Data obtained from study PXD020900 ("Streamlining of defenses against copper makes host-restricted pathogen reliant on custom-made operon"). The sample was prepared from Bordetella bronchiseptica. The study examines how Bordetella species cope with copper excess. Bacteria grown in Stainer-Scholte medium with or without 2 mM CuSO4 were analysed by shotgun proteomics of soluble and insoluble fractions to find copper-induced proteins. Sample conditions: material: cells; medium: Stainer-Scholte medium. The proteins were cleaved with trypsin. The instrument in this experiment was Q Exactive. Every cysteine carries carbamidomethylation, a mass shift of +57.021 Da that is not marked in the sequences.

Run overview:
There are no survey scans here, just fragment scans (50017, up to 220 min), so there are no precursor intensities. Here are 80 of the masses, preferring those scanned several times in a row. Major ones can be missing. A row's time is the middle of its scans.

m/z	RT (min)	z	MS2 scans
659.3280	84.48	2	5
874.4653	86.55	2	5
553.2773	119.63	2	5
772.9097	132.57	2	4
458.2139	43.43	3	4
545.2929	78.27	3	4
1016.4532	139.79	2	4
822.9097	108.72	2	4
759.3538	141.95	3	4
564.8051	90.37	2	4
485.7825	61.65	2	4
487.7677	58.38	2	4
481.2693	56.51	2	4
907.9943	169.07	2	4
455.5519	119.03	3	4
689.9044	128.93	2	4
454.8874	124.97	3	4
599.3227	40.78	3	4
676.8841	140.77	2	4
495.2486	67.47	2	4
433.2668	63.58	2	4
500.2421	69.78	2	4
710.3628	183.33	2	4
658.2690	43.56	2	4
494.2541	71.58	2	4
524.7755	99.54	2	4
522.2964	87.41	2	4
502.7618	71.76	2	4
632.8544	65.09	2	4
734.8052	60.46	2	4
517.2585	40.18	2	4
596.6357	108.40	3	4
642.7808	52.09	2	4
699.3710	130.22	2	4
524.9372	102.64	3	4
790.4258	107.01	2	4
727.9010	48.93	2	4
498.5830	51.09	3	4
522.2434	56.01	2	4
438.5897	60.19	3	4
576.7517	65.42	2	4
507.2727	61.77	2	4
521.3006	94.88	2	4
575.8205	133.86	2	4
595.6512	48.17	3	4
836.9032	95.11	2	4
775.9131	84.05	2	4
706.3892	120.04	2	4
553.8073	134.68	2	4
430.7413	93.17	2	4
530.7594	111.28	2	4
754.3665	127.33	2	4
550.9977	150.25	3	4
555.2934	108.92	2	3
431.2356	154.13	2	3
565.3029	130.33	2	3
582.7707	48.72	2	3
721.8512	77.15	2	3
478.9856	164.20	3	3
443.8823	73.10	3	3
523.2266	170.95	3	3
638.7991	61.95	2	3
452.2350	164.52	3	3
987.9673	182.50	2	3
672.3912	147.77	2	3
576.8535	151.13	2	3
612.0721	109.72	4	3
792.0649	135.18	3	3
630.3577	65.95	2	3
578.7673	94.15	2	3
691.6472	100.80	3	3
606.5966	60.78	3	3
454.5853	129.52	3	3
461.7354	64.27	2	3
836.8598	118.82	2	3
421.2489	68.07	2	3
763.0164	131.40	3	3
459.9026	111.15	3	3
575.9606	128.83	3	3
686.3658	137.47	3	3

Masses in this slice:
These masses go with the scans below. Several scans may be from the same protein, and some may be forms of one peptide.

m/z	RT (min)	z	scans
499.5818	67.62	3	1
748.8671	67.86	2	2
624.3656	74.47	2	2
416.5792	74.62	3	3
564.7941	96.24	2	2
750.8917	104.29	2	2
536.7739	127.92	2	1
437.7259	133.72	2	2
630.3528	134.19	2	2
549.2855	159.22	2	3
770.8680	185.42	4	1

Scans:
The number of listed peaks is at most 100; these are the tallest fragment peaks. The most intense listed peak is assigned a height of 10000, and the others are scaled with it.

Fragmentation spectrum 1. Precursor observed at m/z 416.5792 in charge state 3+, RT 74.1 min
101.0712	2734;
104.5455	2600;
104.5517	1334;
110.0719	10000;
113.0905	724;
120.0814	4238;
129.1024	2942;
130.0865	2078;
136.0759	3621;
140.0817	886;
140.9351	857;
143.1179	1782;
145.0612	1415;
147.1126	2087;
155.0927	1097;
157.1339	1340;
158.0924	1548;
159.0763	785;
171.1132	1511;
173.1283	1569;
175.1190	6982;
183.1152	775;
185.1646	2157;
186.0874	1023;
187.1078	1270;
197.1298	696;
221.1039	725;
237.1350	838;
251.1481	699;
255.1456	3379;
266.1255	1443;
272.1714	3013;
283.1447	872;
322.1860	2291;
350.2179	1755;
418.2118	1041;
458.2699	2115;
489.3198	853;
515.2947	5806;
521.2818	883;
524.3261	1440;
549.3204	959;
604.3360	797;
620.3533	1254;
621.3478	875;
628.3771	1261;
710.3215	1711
Ion assignments: y1 +R (175.1190), y2 +P (272.1714), y4 +SV (458.2699), y5 +G (515.2947), y6 +L (628.3771), b3 +VLH (350.2179), b5 +QA (549.3204), b6 +A (620.3533), y1-NH3 (158.0924), y2-NH3 (255.1456), a2 (185.1646), internal LG-CO (143.1179), internal GS (145.0612), internal LG (171.1132), internal SV (187.1078), internal VP (197.1298), internal LH (251.1481), internal HQ (266.1255), Q immonium (101.0712), H immonium (110.0719)
Possible identities: {"VLHQAALGSVPR": 0.99}

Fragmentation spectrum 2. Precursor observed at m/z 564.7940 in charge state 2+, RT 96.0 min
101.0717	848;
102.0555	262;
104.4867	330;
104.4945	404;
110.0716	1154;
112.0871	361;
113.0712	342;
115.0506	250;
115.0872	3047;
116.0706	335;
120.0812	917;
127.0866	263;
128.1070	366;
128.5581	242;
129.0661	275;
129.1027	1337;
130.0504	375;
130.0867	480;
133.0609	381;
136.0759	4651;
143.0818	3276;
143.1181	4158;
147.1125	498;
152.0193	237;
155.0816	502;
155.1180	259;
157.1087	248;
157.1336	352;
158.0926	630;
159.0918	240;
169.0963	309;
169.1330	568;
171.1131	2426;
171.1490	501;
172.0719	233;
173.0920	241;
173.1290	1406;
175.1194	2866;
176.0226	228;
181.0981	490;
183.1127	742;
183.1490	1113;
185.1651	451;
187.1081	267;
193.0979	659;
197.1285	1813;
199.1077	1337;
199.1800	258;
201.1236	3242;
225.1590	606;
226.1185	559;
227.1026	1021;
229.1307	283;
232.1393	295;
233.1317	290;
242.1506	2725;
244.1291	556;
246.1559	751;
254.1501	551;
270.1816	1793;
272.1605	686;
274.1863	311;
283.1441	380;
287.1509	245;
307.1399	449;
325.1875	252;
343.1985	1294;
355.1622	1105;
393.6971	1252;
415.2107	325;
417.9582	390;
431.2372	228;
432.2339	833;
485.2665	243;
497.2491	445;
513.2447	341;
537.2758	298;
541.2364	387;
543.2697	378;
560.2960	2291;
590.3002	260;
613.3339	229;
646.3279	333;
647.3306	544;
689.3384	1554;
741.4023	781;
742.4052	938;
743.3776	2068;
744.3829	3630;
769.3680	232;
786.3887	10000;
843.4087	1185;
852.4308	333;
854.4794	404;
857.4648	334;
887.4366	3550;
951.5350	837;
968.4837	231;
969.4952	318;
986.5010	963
Ion assignments: y1 +R (175.1194), y2 +A (246.1559), y3 +W (432.2339), y4 +Q (560.2960), y5 +E (689.3384), y6 +P (786.3887), y6^2 (393.6971), y7 +T (887.4366), y8 +V (986.5010), b2 +AA (143.0818), b3 +V (242.1506), b4 +T (343.1985), y1-H2O (157.1087), y1-NH3 (158.0926), y2-NH3 (229.1307), y3-NH3 (415.2107), y4-NH3 (543.2697), y6-NH3 (769.3680), y8-H2O (968.4837), b4-H2O (325.1875), a2 (115.0872), internal AVT-H2O (254.1501), internal AVT (272.1605), internal PEQ (355.1622), Q immonium (101.0717), E immonium (102.0555), R-NH3 immonium (112.0871), W immonium (159.0918)
Possible identities: {"AAVTPEQWAR": 0.99}

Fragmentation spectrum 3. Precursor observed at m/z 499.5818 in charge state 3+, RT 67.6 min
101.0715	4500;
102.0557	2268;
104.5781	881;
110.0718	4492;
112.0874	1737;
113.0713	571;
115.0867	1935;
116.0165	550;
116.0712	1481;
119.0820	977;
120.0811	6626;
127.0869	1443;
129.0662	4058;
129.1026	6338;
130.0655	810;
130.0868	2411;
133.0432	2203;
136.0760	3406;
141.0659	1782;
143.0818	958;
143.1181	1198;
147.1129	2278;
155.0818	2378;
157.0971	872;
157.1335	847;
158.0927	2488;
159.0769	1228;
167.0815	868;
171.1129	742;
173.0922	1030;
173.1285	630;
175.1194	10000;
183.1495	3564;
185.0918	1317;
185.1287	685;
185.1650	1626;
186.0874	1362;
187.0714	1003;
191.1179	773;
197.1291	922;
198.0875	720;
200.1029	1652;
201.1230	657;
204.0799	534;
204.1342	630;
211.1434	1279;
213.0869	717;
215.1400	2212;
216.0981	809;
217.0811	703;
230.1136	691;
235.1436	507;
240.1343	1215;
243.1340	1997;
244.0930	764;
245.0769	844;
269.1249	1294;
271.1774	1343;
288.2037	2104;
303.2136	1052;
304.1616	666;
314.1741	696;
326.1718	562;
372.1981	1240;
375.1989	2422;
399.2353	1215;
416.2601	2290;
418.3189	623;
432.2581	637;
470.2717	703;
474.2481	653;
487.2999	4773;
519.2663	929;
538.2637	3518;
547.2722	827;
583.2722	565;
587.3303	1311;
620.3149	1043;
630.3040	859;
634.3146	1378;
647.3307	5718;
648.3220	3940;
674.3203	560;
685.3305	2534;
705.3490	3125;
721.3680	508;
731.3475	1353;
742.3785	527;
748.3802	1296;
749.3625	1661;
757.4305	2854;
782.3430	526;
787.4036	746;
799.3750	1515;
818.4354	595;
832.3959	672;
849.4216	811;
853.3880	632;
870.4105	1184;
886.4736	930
Ion assignments: y1 +R (175.1194), y2 +L (288.2037), y3 +Q (416.2601), y4 +A (487.2999), y5 +C (647.3307), y6 +T (748.3802), y7 +T (849.4216), b2 +TN (216.0981), b3 +R (372.1981), b4 +F (519.2663), b5 +E (648.3220), b6 +T (749.3625), y1-NH3 (158.0927), y2-NH3 (271.1774), y3-NH3 (399.2353), y4-NH3 (470.2717), b2-H2O (198.0875), b5-H2O (630.3040), b6-H2O (731.3475), b7-H2O (832.3959), a5 (620.3149), a6 (721.3680), Q immonium (101.0715), E immonium (102.0557), R-NH3 immonium (112.0874), F immonium (120.0811), C(cam) immonium (133.0432)
Possible identities: {"TNRFETTCAQLR": 0.99}

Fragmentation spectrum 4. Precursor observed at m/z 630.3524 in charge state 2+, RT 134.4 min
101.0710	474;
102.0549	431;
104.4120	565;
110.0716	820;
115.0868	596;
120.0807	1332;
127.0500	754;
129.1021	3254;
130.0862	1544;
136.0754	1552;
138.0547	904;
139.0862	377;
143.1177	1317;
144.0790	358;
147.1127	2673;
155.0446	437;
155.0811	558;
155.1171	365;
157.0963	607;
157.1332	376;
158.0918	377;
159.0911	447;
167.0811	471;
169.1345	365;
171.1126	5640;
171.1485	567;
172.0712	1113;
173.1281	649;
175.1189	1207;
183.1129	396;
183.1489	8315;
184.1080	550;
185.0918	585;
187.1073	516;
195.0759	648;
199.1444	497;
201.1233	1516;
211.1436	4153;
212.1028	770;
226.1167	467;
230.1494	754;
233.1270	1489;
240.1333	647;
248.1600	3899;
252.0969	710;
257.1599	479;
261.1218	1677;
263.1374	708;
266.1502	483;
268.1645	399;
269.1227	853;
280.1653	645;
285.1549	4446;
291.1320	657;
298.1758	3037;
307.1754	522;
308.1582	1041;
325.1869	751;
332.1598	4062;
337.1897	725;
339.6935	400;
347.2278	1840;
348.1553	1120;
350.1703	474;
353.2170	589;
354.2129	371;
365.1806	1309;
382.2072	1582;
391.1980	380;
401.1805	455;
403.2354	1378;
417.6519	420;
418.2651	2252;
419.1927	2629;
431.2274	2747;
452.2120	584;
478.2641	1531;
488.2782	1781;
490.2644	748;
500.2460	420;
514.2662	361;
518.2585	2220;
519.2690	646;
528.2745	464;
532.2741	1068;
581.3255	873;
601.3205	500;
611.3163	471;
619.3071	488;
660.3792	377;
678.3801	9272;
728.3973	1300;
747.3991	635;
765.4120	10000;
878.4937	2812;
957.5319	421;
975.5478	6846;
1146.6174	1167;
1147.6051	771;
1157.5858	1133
Ion assignments: y1 +K (147.1127), y2 +T (248.1600), y3 +V (347.2278), y4 +A (418.2651), y5 +Y (581.3255), y6 +P (678.3801), y6^2 (339.6935), y7 +S (765.4120), y8 +L (878.4937), y9 +P (975.5478), y9^2 (488.2782), y11 +GN (1146.6174), b2 +IG (171.1126), b3 +N (285.1549), b4 +P (382.2072), y1-H2O (129.1021), y1-NH3 (130.0862), y2-H2O (230.1494), y7-H2O (747.3991), y9-H2O (957.5319), b4-NH3 (365.1806), b5-NH3 (478.2641), a2 (143.1177), a3 (257.1599), a4 (354.2129), internal SP-CO (157.0963), internal SP-H2O (167.0811), internal GN (172.0712), internal LS-CO (173.1281), internal LS-H2O (183.1129), internal PL-CO (183.1489), internal NP-CO (184.1080), internal SP (185.0918), internal LS (201.1233), internal PL (211.1436), internal NP (212.1028), internal PY-CO (233.1270), internal PY (261.1218), internal GNP (269.1227), internal PLS-H2O (280.1653), internal PLS (298.1758), internal NPL (325.1869), internal PYA (332.1598), internal SPY (348.1553), internal SPYA (419.1927), internal PYAV (431.2274), internal PYAVT (532.2741), Y immonium (136.0754)
Possible identities: {"IGNPLSPYAVTK": 0.99}

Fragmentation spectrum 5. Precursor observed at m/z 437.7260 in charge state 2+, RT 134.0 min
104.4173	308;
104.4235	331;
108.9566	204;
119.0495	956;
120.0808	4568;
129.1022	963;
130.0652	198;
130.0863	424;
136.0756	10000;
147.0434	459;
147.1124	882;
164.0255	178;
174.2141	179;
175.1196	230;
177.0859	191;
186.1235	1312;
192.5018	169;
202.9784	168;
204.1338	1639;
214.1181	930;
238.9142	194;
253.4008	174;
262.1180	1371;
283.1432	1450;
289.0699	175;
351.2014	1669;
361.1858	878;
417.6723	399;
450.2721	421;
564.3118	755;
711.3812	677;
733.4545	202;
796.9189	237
Ion assignments: y1 +K (147.1124), y2 +G (204.1338), y3 +F (351.2014), y4 +V (450.2721), y5 +N (564.3118), y6 +F (711.3812), y1-H2O (129.1022), y1-NH3 (130.0863), y2-H2O (186.1235), a2 (283.1432), internal NV (214.1181), internal FN (262.1180), internal FNV (361.1858), F immonium (120.0808), Y immonium (136.0756)
Possible identities: {"YFNVFGK": 0.99}

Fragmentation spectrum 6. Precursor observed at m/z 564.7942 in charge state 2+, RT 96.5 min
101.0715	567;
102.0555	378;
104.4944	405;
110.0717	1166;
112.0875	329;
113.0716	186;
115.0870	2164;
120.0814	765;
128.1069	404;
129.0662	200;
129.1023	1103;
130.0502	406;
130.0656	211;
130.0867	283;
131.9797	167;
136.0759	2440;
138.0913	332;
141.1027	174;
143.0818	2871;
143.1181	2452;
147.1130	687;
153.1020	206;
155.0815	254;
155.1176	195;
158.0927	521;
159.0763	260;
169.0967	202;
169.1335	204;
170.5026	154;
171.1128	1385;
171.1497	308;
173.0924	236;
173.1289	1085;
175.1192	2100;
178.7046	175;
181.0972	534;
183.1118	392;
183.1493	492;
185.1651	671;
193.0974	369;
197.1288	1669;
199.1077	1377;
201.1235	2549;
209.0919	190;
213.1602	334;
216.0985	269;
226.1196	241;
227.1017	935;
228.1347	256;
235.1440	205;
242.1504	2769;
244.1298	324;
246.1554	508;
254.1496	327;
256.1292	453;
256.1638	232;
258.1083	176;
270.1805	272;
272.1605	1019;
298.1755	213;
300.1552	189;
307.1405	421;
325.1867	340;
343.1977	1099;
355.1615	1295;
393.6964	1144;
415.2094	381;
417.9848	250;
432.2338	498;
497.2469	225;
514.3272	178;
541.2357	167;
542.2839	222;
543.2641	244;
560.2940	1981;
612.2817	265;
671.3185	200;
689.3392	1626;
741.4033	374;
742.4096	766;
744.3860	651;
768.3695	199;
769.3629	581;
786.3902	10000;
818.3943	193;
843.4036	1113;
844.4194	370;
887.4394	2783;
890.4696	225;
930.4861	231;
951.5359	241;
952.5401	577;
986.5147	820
Same precursor as scan 2. The peaks in common include scan 2's y2, y3, y4, y5, y6, y6^2, y7 and y8.
Ion assignments: y1 +R (175.1192), y2 +A (246.1554), y3 +W (432.2338), y4 +Q (560.2940), y5 +E (689.3392), y6 +P (786.3902), y6^2 (393.6964), y7 +T (887.4394), y8 +V (986.5147), b2 +AA (143.0818), b3 +V (242.1504), b4 +T (343.1977), y1-NH3 (158.0927), y3-NH3 (415.2094), y4-H2O (542.2839), y4-NH3 (543.2641), y6-NH3 (769.3629), b4-H2O (325.1867), a2 (115.0870), internal AV-CO (143.1181), internal AV (171.1128), internal VT-CO (173.1289), internal TP-H2O (181.0972), internal VT-H2O (183.1118), internal TP (199.1077), internal VT (201.1235), internal PE-H2O (209.0919), internal PE (227.1017), internal AVT-H2O (254.1496), internal EQ (258.1083), internal AVT (272.1605), internal VTP (298.1755), internal PEQ (355.1615), internal PEQWA (612.2817), Q immonium (101.0715), E immonium (102.0555), R-NH3 immonium (112.0875)
Possible identities: {"AAVTPEQWAR": 0.99}

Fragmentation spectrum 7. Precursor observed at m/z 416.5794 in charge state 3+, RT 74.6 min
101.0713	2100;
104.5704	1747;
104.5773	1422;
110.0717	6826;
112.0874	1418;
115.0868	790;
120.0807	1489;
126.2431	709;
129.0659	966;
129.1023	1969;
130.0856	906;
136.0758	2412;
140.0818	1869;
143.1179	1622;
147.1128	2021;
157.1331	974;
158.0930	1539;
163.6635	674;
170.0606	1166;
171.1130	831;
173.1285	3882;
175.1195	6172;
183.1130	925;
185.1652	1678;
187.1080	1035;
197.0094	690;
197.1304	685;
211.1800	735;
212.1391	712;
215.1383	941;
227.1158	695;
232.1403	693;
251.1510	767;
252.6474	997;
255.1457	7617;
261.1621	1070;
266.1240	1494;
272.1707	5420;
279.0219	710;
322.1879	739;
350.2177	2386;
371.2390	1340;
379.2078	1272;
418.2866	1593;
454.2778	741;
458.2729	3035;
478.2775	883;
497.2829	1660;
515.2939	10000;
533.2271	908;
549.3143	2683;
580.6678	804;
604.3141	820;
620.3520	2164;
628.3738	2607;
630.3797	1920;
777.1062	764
Same precursor as scan 1. The peaks in common include that scan's b3, b5, b6, y1, y2, y4, y5 and y6.
Ion assignments: y1 +R (175.1195), y2 +P (272.1707), y3 +V (371.2390), y4 +S (458.2729), y5 +G (515.2939), y6 +L (628.3738), b3 +VLH (350.2177), b4 +Q (478.2775), b5 +A (549.3143), b6 +A (620.3520), y1-NH3 (158.0930), y2-NH3 (255.1457), y5-H2O (497.2829), a2 (185.1652), internal LG-CO (143.1179), internal LG (171.1130), internal SV (187.1080), internal VP (197.1304), internal LH (251.1510), internal HQ (266.1240), internal LHQ (379.2078), Q immonium (101.0713), H immonium (110.0717), R-NH3 immonium (112.0874)
Possible identities: {"VLHQAALGSVPR": 0.99}

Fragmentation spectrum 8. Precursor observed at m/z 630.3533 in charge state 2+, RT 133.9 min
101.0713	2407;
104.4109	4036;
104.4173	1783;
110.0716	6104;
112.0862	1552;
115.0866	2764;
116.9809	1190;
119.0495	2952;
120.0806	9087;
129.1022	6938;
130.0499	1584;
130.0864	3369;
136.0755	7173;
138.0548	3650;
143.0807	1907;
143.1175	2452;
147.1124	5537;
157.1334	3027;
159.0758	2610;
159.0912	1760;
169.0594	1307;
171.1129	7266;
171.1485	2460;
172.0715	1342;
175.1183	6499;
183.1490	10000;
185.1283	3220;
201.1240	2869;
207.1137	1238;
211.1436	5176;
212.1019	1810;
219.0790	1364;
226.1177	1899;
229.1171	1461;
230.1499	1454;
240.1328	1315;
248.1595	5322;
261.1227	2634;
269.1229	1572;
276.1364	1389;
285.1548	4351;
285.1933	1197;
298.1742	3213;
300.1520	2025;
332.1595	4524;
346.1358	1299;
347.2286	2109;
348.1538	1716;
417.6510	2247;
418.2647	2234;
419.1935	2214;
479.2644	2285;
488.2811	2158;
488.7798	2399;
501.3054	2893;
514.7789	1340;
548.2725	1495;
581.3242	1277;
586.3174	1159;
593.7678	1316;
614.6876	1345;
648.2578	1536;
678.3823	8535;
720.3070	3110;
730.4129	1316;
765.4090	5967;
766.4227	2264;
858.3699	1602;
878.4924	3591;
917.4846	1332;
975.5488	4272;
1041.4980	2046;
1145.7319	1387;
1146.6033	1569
Same precursor as scan 4. The peaks in common include scan 4's y4, y5, y6, y7, y8, y9, y9^2 and y11.
Ion assignments: y1 +K (147.1124), y2 +T (248.1595), y3 +V (347.2286), y4 +A (418.2647), y5 +Y (581.3242), y6 +P (678.3823), y7 +S (765.4090), y8 +L (878.4924), y9 +P (975.5488), y9^2 (488.2811), y11 +GN (1146.6033), b2 +IG (171.1129), b3 +N (285.1548), y1-H2O (129.1022), y1-NH3 (130.0864), y2-H2O (230.1499), y9-H2O^2 (479.2644), a2 (143.1175), internal GNP (269.1229), internal PLS (298.1742), internal PYA (332.1595), internal SPY (348.1538), internal SPYA (419.1935), Y immonium (136.0755), y9^2 13C (488.7798)
Possible identities: {"IGNPLSPYAVTK": 0.99}

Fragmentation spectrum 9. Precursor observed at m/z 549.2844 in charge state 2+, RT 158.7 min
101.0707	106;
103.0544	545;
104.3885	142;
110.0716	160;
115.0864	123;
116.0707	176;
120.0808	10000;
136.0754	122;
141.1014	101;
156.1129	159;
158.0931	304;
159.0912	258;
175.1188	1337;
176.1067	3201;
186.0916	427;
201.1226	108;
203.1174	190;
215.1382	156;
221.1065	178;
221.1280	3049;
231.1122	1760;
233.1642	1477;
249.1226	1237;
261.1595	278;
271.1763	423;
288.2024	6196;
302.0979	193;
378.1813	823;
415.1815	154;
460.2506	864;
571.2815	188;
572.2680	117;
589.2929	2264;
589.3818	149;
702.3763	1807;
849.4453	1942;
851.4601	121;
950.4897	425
Ion assignments: y1 +R (175.1188), y2 +I (288.2024), y4 +GD (460.2506), y5 +E (589.2929), y6 +I (702.3763), y7 +F (849.4453), y8 +T (950.4897), b2 +FT (249.1226), y1-NH3 (158.0931), y2-NH3 (271.1763), y5-H2O (571.2815), y5-NH3 (572.2680), b2-H2O (231.1122), b3-H2O (378.1813), a2 (221.1280), internal FI-CO (233.1642), internal FI (261.1595), internal EGD (302.0979), internal IEGD (415.1815), F immonium (120.0808)
Possible identities: {"FTFIEGDIR": 0.99}

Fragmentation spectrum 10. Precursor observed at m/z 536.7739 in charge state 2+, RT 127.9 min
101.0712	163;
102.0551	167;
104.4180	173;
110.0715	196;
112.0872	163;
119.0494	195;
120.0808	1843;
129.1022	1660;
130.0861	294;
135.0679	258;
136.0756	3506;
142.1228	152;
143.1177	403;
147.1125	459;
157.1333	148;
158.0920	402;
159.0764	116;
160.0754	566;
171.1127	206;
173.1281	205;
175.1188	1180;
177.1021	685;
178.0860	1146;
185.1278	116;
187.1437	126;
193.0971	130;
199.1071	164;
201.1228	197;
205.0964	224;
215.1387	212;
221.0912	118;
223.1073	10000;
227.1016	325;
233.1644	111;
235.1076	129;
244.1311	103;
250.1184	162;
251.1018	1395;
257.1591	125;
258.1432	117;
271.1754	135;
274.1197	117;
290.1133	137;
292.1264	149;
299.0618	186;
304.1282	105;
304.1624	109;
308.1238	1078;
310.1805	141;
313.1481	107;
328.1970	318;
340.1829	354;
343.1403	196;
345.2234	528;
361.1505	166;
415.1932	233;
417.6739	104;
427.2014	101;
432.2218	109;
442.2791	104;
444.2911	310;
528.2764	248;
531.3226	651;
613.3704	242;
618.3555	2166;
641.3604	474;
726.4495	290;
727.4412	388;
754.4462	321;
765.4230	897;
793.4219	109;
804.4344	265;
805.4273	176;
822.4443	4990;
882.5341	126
Ion assignments: y1 +R (175.1188), y3 +GL (345.2234), y4 +V (444.2911), y5 +S (531.3226), y6 +S (618.3555), y7 +F (765.4230), y8 +G (822.4443), b2 +SY (251.1018), b3 +G (308.1238), y1-NH3 (158.0920), y2-NH3 (271.1754), y3-NH3 (328.1970), y5-H2O^2 (257.1591), y8-H2O (804.4344), b3-H2O (290.1133), a2 (223.1073), internal GL-CO (143.1177), internal GL (171.1127), internal GF-CO (177.1021), internal YG-CO (193.0971), internal GF (205.0964), internal YG (221.0912), internal FS (235.1076), internal GFS-H2O (274.1197), internal GFS (292.1264), R-NH3 immonium (112.0872), F immonium (120.0808), Y immonium (136.0756)
Possible identities: {"SYGFSSVGLR": 0.99}
Probable co-eluting peptide: REELLIKPELLQK [z=3] - y1 (147.1125), b3 (415.1932), b4 (528.2764), b5 (641.3604), b6 (754.4462), b7 (882.5341)

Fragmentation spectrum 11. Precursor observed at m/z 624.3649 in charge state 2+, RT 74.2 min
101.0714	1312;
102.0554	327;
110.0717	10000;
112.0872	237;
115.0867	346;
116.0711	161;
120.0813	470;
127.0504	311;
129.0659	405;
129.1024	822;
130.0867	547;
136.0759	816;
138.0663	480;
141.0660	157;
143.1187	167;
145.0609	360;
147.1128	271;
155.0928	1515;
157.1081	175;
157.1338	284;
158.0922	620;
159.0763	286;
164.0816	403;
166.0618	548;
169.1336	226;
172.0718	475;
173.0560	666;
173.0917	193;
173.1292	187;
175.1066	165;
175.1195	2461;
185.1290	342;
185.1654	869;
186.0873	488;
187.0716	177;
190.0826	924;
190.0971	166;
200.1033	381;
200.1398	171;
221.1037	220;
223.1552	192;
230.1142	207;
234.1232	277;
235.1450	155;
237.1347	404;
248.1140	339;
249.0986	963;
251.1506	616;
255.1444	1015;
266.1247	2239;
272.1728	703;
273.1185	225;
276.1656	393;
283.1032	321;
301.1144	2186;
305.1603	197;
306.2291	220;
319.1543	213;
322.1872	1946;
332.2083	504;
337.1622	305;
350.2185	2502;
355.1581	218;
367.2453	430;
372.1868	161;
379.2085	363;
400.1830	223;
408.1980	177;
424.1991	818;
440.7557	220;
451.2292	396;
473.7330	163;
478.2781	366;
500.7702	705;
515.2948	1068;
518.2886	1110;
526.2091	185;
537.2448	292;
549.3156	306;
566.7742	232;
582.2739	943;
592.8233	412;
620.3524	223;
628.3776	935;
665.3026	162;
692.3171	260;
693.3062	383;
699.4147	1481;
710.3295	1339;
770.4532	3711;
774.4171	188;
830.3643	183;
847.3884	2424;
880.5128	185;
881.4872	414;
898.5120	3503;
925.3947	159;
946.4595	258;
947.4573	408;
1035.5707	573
The same neutral mass as scan 1, in a different charge state and at about the same time. Shared peaks include scan 1's b3, b5, b6, y1, y2, y5 and y6.
Ion assignments: y1 +R (175.1195), y2 +P (272.1728), y5 +GSV (515.2948), y6 +L (628.3776), y7 +A (699.4147), y8 +A (770.4532), y9 +Q (898.5120), y10 +H (1035.5707), y10^2 (518.2886), b3 +VLH (350.2185), b4 +Q (478.2781), b5 +A (549.3156), b6 +A (620.3524), y1-H2O (157.1081), y1-NH3 (158.0922), y2-NH3 (255.1444), y9-NH3 (881.4872), y9-H2O^2 (440.7557), b3-H2O (332.2083), a2 (185.1654), internal GS-H2O (127.0504), internal GS (145.0609), internal AL-CO (157.1338), internal AL (185.1290), internal QA (200.1033), internal LH-CO (223.1552), internal LH (251.1506), internal HQ (266.1247), internal HQA (337.1622), internal LHQ (379.2085), internal HQAA (408.1980), Q immonium (101.0714), H immonium (110.0717), R-NH3 immonium (112.0872)
Possible identities: {"VLHQAALGSVPR": 0.99}

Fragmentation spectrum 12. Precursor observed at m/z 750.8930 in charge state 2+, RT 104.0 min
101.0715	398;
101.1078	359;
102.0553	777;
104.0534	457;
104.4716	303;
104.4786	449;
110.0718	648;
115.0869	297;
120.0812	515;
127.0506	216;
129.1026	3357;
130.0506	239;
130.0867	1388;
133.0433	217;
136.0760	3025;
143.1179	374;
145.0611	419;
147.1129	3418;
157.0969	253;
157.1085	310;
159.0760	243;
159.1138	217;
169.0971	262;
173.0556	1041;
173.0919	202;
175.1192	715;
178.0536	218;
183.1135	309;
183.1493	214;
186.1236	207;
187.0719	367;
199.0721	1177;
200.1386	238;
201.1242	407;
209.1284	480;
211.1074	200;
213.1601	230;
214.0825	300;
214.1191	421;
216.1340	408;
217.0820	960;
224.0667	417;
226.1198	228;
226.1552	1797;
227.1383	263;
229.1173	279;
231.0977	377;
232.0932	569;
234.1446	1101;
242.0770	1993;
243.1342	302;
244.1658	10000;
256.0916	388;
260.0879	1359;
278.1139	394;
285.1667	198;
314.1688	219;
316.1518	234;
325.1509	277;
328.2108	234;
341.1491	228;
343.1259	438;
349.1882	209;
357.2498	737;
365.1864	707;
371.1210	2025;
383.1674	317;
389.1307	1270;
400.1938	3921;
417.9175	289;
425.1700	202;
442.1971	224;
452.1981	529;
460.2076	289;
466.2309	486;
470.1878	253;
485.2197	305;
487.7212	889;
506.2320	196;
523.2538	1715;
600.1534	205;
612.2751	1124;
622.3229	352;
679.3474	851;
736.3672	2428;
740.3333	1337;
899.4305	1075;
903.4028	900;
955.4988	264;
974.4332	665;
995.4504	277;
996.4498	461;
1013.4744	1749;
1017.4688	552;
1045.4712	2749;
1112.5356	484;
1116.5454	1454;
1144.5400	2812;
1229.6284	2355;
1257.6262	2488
Ion assignments: y1 +K (147.1129), y2 +P (244.1658), y3 +I (357.2498), b2 +RQ (285.1667), b3 +D (400.1938), b5 +PD (612.2751), b7 +GA (740.3333), b8 +Y (903.4028), b8^2 (452.1981), b9 +A (974.4332), b9^2 (487.7212), b10 +A (1045.4712), b11 +V (1144.5400), b12 +I (1257.6262), y1-H2O (129.1026), y1-NH3 (130.0867), y2-H2O (226.1552), y2-NH3 (227.1383), b3-NH3 (383.1674), a11 (1116.5454), a12 (1229.6284), internal VI (213.1601), Q immonium (101.0715), K immonium (101.1078), Y immonium (136.0760)
Possible identities: {"RQDPDGAYAAVIPK": 0.99}
Probable co-eluting peptide: DGSEVNYGGVGTMSK [z=2] - b2 (173.0556), y2 (234.1446), b3 (260.0879), y3 (365.1864), b4 (389.1307), y4 (466.2309), y5 (523.2538), y6 (622.3229), y7 (679.3474), y8 (736.3672), y9 (899.4305), y10 (1013.4744), y11 (1112.5356)

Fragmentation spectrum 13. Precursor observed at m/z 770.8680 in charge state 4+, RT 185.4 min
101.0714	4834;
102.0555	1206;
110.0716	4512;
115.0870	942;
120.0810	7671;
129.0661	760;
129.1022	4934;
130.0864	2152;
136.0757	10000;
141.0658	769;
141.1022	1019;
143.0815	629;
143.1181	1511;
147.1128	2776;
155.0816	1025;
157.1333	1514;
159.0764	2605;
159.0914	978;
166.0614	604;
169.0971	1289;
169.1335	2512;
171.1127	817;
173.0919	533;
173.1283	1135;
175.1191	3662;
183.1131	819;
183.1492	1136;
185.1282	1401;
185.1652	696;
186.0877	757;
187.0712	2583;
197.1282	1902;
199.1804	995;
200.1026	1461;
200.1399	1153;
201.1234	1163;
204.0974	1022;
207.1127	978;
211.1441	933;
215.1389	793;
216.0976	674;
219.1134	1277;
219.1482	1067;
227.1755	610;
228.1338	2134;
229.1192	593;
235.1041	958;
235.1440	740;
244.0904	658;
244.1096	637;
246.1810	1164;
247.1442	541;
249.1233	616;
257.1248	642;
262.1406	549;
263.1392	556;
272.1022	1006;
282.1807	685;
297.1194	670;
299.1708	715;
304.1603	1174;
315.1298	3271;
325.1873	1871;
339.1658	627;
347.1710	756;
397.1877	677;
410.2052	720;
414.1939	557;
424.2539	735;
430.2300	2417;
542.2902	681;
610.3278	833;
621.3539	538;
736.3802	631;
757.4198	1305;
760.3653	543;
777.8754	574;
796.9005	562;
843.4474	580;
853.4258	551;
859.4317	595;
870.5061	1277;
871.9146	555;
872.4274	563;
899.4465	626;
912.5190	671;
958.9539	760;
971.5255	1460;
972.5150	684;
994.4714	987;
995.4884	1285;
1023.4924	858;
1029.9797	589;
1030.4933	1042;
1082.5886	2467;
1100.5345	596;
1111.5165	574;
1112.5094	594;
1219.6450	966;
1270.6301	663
Ion assignments: y1 +R (175.1191), y2 +E (304.1603), y6 (757.4198), y7 +L (870.5061), y9 +PD (1082.5886), y10 +H (1219.6450), y10^2 (610.3278), y13^2 +YGD (777.8754), y15^2 +ST (871.9146), y17^2 +SS (958.9539), y18^2 +A (994.4714), y19^2 +A (1029.9797), y20^2 +Y (1111.5165), b2 +DA (187.0712), b3 +Q (315.1298), b4 +V (414.1939), b7 +QAF (760.3653), b8 +V (859.4317), b3-H2O (297.1194), a2 (159.0764), internal AQV (299.1708), internal QAF (347.1710), internal FVY (410.2052), Q immonium (101.0714), E immonium (102.0555), H immonium (110.0716), F immonium (120.0810), Y immonium (136.0757)
Possible identities: {"DAQVQAFVYAASSSTYGDHPDLPKVEER": 0.99}

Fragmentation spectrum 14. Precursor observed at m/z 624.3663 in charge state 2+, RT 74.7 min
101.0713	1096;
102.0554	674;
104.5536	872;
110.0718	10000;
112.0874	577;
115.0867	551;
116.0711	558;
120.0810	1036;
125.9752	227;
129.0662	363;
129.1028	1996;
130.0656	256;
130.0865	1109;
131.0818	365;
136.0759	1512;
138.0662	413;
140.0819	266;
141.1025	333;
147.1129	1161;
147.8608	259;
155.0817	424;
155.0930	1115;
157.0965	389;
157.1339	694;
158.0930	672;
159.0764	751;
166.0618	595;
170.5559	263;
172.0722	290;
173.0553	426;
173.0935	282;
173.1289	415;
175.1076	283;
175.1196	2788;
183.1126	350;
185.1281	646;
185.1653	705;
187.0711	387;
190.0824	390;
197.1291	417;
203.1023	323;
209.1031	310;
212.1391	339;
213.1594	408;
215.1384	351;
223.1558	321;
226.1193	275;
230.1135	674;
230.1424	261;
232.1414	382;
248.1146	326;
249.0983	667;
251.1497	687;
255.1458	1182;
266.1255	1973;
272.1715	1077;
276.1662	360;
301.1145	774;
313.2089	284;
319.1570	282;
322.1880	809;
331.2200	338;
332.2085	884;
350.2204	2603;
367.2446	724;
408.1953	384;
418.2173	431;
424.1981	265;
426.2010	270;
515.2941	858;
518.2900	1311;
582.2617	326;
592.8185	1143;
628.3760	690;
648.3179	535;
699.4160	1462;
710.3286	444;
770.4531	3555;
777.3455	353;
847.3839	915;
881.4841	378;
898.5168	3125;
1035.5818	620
The same neutral mass as scan 7, at another charge and at about the same time. The peaks in common include scan 7's b3, y1, y2, y5 and y6.
Ion assignments: y1 +R (175.1196), y2 +P (272.1715), y5 +GSV (515.2941), y6 +L (628.3760), y7 +A (699.4160), y8 +A (770.4531), y9 +Q (898.5168), y10 +H (1035.5818), y10^2 (518.2900), b2 +VL (213.1594), b3 +H (350.2204), y1-NH3 (158.0930), y2-NH3 (255.1458), y9-NH3 (881.4841), b3-H2O (332.2085), a2 (185.1653), internal AL-CO (157.1339), internal AL (185.1281), internal VP (197.1291), internal LH-CO (223.1558), internal LH (251.1497), internal HQ (266.1255), Q immonium (101.0713), H immonium (110.0718), R-NH3 immonium (112.0874)
Possible identities: {"VLHQAALGSVPR": 0.99}

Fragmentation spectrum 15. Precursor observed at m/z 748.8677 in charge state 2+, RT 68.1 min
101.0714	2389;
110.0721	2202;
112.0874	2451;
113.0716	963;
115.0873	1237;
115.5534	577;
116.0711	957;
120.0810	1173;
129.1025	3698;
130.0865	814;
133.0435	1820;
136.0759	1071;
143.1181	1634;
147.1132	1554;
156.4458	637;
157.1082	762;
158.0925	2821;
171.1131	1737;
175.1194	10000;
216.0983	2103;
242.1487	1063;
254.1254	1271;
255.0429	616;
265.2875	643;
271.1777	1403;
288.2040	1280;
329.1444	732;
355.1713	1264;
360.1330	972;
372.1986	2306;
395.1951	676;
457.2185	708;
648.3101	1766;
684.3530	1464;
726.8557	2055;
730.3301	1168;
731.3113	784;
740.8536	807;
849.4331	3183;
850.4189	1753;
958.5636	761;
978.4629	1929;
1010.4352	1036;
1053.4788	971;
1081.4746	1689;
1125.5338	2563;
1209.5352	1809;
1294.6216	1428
Same neutral mass as scan 3, at another charge. The peaks in common include scan 3's b2, b3, b5, y1, y2 and y7.
Ion assignments: y1 +R (175.1194), y2 +L (288.2040), y7 (849.4331), y8 +E (978.4629), y9 +F (1125.5338), b2 +TN (216.0983), b3 +R (372.1986), b5 +FE (648.3101), b8 +TTC (1010.4352), b9 +A (1081.4746), b10 +Q (1209.5352), y1-H2O (157.1082), y1-NH3 (158.0925), y2-NH3 (271.1777), b3-NH3 (355.1713), a9 (1053.4788), internal QL (242.1487), internal CAQ (360.1330), Q immonium (101.0714), R-NH3 immonium (112.0874), F immonium (120.0810), C(cam) immonium (133.0435)
Possible identities: {"TNRFETTCAQLR": 0.99}

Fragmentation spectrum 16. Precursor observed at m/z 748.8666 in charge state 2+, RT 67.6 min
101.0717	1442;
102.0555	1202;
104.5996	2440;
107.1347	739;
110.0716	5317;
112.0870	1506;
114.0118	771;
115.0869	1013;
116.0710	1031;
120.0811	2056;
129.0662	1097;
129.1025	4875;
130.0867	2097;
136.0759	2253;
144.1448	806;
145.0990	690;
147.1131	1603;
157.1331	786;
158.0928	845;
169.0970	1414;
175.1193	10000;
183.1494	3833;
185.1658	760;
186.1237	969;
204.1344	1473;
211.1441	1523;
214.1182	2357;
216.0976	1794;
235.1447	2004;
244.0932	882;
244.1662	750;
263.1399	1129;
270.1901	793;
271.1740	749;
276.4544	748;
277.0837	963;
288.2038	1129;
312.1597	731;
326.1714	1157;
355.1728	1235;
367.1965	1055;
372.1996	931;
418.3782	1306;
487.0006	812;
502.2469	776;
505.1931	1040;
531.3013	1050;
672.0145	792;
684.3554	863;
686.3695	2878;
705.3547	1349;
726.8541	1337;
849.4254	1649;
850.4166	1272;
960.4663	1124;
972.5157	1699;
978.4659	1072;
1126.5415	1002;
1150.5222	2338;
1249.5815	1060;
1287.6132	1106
Same precursor as scan 15. Recurring here: scan 15's b2, b3, y1, y2, y7 and y8.
Ion assignments: y1 +R (175.1193), y2 +L (288.2038), y7 (849.4254), y8 +E (978.4659), b2 +TN (216.0976), b3 +R (372.1996), y1-NH3 (158.0928), y2-NH3 (271.1740), y8-H2O (960.4663), b3-NH3 (355.1728), b4-NH3 (502.2469), Q immonium (101.0717), E immonium (102.0555), R-NH3 immonium (112.0870), F immonium (120.0811)
Possible identities: {"TNRFETTCAQLR": 0.99}

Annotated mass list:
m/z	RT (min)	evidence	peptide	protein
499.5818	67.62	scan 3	TNRFETTCAQLR	VI polysaccharide biosynthesis protein VipB/tviC (A0ABR4RJ59)
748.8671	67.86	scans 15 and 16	TNRFETTCAQLR	VI polysaccharide biosynthesis protein VipB/tviC (A0ABR4RJ59)
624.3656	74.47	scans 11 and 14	VLHQAALGSVPR	VI polysaccharide biosynthesis protein VipB/tviC (A0ABR4RJ59)
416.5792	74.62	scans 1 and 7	VLHQAALGSVPR	VI polysaccharide biosynthesis protein VipB/tviC (A0ABR4RJ59)
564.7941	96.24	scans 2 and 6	AAVTPEQWAR	VI polysaccharide biosynthesis protein VipB/tviC (A0ABR4RJ59)
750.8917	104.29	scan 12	RQDPDGAYAAVIPK	VI polysaccharide biosynthesis protein VipB/tviC (A0ABR4RJ59)
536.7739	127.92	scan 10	SYGFSSVGLR	VI polysaccharide biosynthesis protein VipB/tviC (A0ABR4RJ59)
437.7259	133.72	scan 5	YFNVFGK	VI polysaccharide biosynthesis protein VipB/tviC (A0ABR4RJ59)
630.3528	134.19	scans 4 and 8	IGNPLSPYAVTK	VI polysaccharide biosynthesis protein VipB/tviC (A0ABR4RJ59)
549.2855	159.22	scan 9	FTFIEGDIR	VI polysaccharide biosynthesis protein VipB/tviC (A0ABR4RJ59)
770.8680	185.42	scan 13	DAQVQAFVYAASSSTYGDHPDLPKVEER	VI polysaccharide biosynthesis protein VipB/tviC (A0ABR4RJ59)

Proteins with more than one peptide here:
- Scans 1, 2, 3, 4, 5, 6, 7, 8, 9, 10, 11, 12, 13, 14, 15 and 16: 9 peptides of VI polysaccharide biosynthesis protein VipB/tviC (vipB_2, A0ABR4RJ59). These scans cover residues 2-13, 62-80, 95-106, 131-170 and 183-213 of its 341 residues.